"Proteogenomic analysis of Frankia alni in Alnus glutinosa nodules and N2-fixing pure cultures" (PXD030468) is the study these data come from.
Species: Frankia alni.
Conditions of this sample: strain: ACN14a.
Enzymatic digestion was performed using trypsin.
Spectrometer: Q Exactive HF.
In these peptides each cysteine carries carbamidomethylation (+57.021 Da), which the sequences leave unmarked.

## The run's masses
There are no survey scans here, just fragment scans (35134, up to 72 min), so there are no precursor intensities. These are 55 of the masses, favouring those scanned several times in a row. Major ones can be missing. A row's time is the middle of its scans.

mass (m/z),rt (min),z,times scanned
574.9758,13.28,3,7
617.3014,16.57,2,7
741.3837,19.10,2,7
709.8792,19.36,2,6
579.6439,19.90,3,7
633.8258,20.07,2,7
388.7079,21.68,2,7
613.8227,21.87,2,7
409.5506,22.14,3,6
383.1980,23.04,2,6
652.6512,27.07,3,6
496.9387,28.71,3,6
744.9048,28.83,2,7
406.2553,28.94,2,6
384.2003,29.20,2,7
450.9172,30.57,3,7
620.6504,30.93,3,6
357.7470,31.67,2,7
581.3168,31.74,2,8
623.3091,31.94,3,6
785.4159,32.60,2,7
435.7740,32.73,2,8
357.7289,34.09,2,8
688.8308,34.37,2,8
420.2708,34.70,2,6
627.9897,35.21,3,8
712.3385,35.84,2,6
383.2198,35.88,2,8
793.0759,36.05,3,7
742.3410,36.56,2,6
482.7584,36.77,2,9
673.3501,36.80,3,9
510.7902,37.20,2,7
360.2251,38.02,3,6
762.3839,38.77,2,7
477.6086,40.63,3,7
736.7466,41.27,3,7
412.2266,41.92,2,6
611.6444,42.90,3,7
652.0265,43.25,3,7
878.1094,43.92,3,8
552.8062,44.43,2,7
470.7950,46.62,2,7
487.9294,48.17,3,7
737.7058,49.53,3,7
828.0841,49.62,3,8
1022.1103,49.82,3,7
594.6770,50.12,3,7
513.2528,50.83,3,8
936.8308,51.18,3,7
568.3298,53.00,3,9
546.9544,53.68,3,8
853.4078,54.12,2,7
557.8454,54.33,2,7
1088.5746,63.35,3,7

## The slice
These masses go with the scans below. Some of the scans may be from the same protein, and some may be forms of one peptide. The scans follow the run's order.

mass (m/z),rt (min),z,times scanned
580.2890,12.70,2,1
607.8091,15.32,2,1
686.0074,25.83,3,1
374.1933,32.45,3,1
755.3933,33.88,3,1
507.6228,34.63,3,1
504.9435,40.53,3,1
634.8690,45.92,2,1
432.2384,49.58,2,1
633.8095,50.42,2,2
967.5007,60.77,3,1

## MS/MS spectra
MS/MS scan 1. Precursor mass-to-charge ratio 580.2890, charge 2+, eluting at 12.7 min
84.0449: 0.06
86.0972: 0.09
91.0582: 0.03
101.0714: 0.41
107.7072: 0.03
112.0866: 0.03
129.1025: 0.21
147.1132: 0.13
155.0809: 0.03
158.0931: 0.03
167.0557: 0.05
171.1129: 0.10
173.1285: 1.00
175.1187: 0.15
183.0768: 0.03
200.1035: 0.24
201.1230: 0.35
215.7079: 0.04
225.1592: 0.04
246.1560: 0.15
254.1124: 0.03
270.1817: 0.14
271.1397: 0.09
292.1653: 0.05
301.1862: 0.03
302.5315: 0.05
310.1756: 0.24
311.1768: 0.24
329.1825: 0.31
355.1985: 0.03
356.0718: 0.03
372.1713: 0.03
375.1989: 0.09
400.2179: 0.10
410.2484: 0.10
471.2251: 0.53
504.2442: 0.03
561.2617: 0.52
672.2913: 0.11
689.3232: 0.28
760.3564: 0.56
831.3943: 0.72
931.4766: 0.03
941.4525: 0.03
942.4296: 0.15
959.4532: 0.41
Matched peaks:
- 175.12: y1
- 246.16: y2
- 689.32: y7
- 760.36: y8
- 831.39: y9
- 329.18: b3
- 400.22: b4
- 158.09: y1-NH3
- 672.29: y7-NH3
- 372.17: y8-NH3++
- 301.19: a3
- 84.04: imm E-H2O
- 86.10: imm L/I
- 112.09: imm R-NH3
Proposed peptide: NTLAADAAEGAR
Confidence: 65%

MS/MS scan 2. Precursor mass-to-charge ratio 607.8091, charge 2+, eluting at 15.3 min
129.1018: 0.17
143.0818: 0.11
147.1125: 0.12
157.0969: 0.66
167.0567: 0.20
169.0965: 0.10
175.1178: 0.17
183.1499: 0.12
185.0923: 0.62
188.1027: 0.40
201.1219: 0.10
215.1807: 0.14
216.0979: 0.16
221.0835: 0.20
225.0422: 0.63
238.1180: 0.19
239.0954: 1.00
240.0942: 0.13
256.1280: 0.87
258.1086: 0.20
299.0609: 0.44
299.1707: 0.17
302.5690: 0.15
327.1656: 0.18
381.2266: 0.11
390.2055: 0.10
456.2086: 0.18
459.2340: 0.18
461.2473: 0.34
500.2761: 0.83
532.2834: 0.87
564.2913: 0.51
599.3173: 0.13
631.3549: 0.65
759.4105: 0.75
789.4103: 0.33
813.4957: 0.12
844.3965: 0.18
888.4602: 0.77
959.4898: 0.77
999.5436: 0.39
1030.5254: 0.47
Matched peaks:
- 175.12: y1
- 390.21: y3
- 461.25: y4
- 532.28: y5
- 631.35: y6
- 759.41: y7
- 888.46: y8
- 959.49: y9
- 1030.53: y10
- 564.29: y11++
- 185.09: b2
- 256.13: b3
- 327.17: b4
- 456.21: b5
- 238.12: b3-H2O
- 157.10: a2
- 299.17: a4
- 143.08: int AA
- 169.10: int PA
- 188.10: int SQ-CO
- 216.10: int SQ
- 258.11: int EQ
Proposed peptide: SPAAEQVAASQR
Confidence: 99%

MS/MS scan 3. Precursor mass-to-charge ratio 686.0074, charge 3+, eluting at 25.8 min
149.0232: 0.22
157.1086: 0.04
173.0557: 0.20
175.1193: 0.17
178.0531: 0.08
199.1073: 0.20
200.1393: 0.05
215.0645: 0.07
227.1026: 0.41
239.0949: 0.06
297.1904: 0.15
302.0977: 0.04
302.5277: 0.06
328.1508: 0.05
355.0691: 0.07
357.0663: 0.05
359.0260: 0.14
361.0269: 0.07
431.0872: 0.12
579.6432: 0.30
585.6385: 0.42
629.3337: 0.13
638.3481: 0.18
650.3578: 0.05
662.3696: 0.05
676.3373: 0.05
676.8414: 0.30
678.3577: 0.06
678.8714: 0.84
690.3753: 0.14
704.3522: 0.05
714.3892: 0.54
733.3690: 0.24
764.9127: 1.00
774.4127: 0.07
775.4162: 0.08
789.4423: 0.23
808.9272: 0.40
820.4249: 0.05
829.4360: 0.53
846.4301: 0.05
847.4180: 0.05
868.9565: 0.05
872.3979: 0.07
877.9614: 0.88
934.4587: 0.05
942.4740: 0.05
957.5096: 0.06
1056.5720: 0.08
Matched peaks:
- 175.12: y1
- 676.34: y7
- 1056.57: y11
- 650.36: y13++
- 678.87: y14++
- 714.39: y15++
- 764.91: y16++
- 829.44: y17++
- 877.96: y18++
- 585.64: y18+++
- 942.47: y19++
- 173.06: b2
- 302.10: b3
- 157.11: y1-H2O
- 820.42: y17-H2O++
- 868.96: y18-H2O++
- 199.11: int EP-CO
- 227.10: int EP
- 328.15: int PET
Proposed peptide: GDEPETAGSRPLLGGGSAQTR
Confidence: 99%

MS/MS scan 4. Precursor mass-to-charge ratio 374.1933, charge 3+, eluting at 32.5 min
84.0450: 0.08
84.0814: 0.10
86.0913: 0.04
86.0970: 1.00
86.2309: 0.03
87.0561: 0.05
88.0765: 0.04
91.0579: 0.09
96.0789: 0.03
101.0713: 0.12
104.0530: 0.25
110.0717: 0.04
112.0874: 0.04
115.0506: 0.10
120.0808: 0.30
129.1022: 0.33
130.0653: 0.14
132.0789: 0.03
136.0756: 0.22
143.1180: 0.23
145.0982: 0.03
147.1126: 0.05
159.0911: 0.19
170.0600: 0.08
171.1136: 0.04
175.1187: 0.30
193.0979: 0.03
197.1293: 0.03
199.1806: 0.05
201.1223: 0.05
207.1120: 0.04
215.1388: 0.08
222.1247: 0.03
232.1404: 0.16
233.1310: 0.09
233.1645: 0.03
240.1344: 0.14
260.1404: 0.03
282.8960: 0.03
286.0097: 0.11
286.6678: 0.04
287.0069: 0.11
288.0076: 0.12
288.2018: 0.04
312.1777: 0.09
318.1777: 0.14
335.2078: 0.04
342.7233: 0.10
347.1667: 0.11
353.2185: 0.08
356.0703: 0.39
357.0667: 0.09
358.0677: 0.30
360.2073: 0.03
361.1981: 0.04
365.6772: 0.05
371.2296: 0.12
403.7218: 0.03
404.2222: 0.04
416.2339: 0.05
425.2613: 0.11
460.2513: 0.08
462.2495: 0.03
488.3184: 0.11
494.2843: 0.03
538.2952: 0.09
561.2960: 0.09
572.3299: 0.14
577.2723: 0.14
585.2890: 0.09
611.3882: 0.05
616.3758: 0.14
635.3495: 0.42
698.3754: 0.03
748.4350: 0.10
Matched peaks:
- 175.12: y1
- 312.18: y2
- 425.26: y3
- 572.33: y4
- 286.67: y4++
- 360.21: y5++
- 403.72: y6++
- 115.05: b2
- 87.06: a2
- 84.05: imm Q-NH3
- 86.10: imm L/I
- 101.07: imm Q
- 110.07: imm H
- 112.09: imm R-NH3
- 120.08: imm F
- 404.22: y6++ isotope
Proposed peptide: GGQASFFLHR at M+1
Confidence: 80%

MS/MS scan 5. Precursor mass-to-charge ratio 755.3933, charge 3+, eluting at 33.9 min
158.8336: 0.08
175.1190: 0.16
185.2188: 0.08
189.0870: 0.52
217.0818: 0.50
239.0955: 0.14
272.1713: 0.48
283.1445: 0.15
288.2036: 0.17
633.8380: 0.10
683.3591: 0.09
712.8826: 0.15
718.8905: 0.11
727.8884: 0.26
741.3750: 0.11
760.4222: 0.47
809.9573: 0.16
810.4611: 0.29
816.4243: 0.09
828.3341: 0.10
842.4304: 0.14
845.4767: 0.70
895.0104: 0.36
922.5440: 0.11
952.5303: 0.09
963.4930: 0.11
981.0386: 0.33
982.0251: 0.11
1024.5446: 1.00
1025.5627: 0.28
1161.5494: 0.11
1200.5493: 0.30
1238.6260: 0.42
Matched peaks:
- 175.12: y1
- 288.20: y2
- 922.54: y8
- 760.42: y13++
- 809.96: y14++
- 845.48: y15++
- 895.01: y16++
- 952.53: y17++
- 981.04: y18++
- 1024.54: y19++
- 217.08: b2
- 189.09: a2
- 810.46: y14++ isotope
Proposed peptide: SESGDVAVQTRPDHVAVVEIR
Confidence: 99%

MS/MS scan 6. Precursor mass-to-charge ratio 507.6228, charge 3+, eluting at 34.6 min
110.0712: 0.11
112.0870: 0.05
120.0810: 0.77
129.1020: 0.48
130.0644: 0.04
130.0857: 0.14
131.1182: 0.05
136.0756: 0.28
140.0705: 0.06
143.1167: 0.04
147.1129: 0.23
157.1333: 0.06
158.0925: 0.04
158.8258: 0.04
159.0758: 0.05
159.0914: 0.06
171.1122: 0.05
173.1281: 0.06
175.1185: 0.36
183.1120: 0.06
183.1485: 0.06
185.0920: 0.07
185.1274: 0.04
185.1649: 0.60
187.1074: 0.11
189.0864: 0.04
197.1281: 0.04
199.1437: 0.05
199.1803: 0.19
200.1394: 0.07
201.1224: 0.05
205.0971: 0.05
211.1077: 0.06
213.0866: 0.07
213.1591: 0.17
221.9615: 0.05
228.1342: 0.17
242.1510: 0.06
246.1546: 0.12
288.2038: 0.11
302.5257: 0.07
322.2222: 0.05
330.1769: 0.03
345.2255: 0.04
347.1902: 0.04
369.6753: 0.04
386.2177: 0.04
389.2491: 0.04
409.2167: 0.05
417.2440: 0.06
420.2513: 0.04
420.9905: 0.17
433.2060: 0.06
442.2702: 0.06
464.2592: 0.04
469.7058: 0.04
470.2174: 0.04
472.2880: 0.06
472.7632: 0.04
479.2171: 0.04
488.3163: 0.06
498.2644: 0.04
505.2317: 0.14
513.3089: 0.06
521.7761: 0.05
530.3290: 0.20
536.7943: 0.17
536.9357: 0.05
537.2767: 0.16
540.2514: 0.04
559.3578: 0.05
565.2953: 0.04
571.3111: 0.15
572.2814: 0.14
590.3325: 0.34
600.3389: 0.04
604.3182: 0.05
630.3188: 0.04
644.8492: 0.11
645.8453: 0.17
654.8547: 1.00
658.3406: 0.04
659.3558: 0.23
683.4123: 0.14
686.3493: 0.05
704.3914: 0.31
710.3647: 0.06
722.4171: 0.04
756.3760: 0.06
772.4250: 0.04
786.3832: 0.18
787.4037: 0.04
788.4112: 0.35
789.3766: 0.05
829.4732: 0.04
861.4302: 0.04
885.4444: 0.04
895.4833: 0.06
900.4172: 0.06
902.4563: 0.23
Matched peaks:
- 175.12: y1
- 442.27: y4
- 513.31: y5
- 683.41: y7
- 895.48: y9
- 590.33: y11++
- 654.85: y12++
- 704.39: y13++
- 213.16: b2
- 158.09: y1-NH3
- 645.85: y12-H2O++
- 185.16: a2
- 242.15: int GLA
- 112.09: imm R-NH3
Proposed peptide: LVEQRPDGLAGLPR
Confidence: 90%

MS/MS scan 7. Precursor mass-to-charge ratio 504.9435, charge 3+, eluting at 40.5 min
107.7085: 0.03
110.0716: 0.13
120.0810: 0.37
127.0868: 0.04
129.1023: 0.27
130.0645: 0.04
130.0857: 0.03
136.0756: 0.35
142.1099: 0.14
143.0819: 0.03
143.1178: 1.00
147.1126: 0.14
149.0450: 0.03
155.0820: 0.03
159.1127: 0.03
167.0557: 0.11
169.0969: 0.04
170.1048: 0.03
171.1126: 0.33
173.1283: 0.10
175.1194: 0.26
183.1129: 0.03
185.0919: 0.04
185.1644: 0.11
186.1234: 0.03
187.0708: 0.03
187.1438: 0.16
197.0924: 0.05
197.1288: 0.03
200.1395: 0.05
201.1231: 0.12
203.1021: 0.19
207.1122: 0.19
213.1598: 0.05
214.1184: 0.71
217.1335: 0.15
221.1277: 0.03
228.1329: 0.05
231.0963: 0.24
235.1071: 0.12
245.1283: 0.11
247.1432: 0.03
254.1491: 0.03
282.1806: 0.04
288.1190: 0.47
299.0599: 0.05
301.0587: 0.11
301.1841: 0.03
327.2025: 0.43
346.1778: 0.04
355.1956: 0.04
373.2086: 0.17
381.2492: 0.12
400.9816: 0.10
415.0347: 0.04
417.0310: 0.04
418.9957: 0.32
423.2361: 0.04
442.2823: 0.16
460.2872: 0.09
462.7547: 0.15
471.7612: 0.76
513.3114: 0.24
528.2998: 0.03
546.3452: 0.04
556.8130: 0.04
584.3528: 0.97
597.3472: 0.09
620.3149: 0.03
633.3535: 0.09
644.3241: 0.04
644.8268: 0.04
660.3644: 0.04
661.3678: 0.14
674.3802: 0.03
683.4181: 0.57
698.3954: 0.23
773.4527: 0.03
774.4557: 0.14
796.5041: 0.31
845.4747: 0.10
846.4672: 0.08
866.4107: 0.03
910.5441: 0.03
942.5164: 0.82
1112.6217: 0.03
Matched peaks:
- 175.12: y1
- 460.29: y4
- 597.35: y5
- 698.40: y6
- 423.24: y7++
- 942.52: y8
- 471.76: y8++
- 528.30: y9++
- 1112.62: y10
- 556.81: y10++
- 171.11: b2
- 442.28: y4-H2O
- 462.75: y8-H2O++
- 254.15: b3-H2O
- 143.12: a2
- 288.12: int TEG
- 346.18: int PFT
- 110.07: imm H
- 120.08: imm F
Proposed peptide: AVTEGIPFTHTALR
Confidence: 99%
Probably mixed in: VNLVAAGPLR/2 at m/z 505.31, with b2 214.12, b3 327.20, y5 513.31, y6 584.35, y7 683.42, y8 796.50, y9 910.54

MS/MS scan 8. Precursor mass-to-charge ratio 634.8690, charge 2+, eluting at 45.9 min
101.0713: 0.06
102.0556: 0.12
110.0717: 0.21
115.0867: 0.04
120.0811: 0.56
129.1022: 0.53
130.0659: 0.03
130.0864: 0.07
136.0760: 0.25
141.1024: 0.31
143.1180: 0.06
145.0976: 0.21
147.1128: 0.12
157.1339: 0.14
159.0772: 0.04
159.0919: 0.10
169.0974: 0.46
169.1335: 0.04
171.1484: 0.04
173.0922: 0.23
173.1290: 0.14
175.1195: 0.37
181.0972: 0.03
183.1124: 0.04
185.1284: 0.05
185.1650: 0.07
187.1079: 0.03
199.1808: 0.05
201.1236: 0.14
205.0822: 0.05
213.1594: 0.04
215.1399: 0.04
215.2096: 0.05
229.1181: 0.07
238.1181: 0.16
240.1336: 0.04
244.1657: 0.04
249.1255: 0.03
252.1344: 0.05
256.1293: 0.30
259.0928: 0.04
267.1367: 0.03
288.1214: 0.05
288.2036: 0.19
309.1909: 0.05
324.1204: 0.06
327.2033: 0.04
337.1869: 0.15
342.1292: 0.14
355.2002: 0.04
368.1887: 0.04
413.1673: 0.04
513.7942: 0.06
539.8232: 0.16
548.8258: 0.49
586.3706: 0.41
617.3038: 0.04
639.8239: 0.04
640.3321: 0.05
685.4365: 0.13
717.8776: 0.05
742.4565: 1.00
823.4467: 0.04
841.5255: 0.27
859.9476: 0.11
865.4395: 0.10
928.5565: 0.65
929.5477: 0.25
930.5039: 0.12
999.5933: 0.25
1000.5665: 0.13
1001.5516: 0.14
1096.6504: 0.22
Matched peaks:
- 175.12: y1
- 288.20: y2
- 586.37: y5
- 685.44: y6
- 742.46: y7
- 841.53: y8
- 928.56: y9
- 999.59: y10
- 1096.65: y11
- 548.83: y11++
- 173.09: b2
- 539.82: y11-H2O++
- 252.13: b3-H2O
- 145.10: a2
- 141.10: int PA-CO
- 159.08: int AS
- 169.10: int PA
- 187.11: int SV
- 238.12: int PAS-H2O
- 256.13: int PAS
- 355.20: int PASV
- 101.07: imm Q
Proposed peptide: ATPASVGVGQLLR
Confidence: 99%

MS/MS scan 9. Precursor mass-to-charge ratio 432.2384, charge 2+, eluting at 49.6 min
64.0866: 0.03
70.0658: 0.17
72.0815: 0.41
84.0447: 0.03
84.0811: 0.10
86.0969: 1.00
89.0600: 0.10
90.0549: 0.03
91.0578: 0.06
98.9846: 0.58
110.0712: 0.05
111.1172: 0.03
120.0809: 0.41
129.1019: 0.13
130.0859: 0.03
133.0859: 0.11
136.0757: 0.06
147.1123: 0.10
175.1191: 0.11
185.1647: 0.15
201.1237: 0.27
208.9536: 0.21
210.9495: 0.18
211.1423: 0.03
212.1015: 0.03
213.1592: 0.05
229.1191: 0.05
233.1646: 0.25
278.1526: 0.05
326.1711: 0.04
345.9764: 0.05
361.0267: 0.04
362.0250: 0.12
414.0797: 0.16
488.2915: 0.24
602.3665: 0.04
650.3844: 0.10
Matched peaks: none made
Proposed peptide: none found

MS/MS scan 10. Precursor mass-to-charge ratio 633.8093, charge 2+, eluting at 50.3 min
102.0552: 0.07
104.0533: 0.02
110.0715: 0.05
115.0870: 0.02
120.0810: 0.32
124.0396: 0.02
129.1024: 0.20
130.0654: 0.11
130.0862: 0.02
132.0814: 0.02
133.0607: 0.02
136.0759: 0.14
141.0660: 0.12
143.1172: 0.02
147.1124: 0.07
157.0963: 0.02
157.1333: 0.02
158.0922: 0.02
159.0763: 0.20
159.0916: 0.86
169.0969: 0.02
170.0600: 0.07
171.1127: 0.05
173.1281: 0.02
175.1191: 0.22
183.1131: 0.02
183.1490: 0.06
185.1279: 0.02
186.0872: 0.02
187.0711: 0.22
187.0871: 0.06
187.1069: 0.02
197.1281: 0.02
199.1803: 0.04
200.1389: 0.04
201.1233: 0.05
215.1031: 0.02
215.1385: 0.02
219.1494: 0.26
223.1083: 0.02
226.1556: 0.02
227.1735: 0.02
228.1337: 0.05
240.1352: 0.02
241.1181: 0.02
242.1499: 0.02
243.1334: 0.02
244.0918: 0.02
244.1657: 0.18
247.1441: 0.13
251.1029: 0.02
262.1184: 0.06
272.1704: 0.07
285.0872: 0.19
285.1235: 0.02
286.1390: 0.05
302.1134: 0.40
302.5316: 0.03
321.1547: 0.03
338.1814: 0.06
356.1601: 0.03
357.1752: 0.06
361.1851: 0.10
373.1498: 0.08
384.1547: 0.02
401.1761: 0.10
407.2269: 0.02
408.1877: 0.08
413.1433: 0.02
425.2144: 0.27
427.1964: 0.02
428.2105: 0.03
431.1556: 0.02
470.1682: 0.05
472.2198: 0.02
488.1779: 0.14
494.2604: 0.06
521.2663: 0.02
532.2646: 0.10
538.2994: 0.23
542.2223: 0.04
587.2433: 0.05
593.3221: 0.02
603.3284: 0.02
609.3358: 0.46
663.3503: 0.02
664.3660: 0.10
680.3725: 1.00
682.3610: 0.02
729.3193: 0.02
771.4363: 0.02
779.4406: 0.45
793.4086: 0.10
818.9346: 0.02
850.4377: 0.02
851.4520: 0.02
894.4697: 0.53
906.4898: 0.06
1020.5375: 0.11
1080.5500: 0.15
Matched peaks: none made
Proposed peptide: none found

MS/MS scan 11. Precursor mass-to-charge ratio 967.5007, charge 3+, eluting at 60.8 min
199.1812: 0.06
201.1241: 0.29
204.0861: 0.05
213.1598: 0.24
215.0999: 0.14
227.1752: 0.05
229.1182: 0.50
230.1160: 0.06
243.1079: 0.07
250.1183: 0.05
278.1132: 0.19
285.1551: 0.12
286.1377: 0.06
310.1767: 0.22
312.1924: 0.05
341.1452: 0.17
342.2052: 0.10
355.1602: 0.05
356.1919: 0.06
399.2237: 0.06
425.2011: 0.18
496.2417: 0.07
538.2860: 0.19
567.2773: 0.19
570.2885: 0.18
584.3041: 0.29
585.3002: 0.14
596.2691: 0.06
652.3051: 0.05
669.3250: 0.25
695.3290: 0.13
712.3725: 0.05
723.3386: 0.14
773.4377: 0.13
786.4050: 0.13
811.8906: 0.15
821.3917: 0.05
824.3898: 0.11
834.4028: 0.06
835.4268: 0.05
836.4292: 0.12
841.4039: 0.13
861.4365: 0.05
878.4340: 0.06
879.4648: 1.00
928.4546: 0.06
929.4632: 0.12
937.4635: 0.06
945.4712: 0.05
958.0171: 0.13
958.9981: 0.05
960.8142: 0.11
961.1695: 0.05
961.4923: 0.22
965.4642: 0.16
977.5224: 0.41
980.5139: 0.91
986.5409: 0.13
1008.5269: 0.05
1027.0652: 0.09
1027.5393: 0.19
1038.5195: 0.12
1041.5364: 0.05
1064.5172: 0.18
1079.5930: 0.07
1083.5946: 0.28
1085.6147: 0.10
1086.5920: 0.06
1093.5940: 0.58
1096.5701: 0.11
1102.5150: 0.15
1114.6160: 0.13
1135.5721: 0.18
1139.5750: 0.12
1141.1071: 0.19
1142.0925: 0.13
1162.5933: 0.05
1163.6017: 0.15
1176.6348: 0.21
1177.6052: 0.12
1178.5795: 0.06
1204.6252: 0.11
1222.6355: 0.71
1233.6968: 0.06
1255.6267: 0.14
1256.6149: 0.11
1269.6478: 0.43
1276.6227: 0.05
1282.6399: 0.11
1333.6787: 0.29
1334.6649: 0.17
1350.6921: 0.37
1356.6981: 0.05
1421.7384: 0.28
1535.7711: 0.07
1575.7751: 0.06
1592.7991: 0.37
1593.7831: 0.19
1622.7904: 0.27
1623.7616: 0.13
Matched peaks: none made
Proposed peptide: no confident match

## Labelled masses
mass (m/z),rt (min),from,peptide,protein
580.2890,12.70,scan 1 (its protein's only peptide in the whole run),NTLAADAAEGAR (uncertain),"TadE-like domain-containing protein (Q0RR39), if the peptide is right (rests on one peptide)"
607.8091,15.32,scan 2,SPAAEQVAASQR,HTH-type transcriptional regulator (Q0RQM7)
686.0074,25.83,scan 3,GDEPETAGSRPLLGGGSAQTR,HTH-type transcriptional regulator (Q0RQM7)
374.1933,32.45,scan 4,GGQASFFLHR at M+1 (uncertain),"HTH-type transcriptional regulator (Q0RQM7), if the peptide is right"
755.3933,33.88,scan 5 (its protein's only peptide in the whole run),SESGDVAVQTRPDHVAVVEIR,Short chain 3-hydroxyacyl-CoA dehydrogenase / enoyl-CoA hydratase (Q0RED0) (rests on one peptide)
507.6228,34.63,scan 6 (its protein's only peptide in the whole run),LVEQRPDGLAGLPR,DUF5926 domain-containing protein (Q0RB45) (rests on one peptide)
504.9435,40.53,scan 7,AVTEGIPFTHTALR,HTH-type transcriptional regulator (Q0RQM7)
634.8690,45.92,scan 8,ATPASVGVGQLLR,HTH-type transcriptional regulator (Q0RQM7)
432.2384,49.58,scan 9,unknown,-
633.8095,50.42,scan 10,unknown,-
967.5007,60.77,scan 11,unknown,-

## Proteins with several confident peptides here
- Scans 2, 3, 7 and 8: 4 peptides of HTH-type transcriptional regulator (FRAAL1491, Q0RQM7). These scans cover residues 13-25, 97-108, 174-194 and 449-462 of its 498 residues. Scan 4 may belong here too.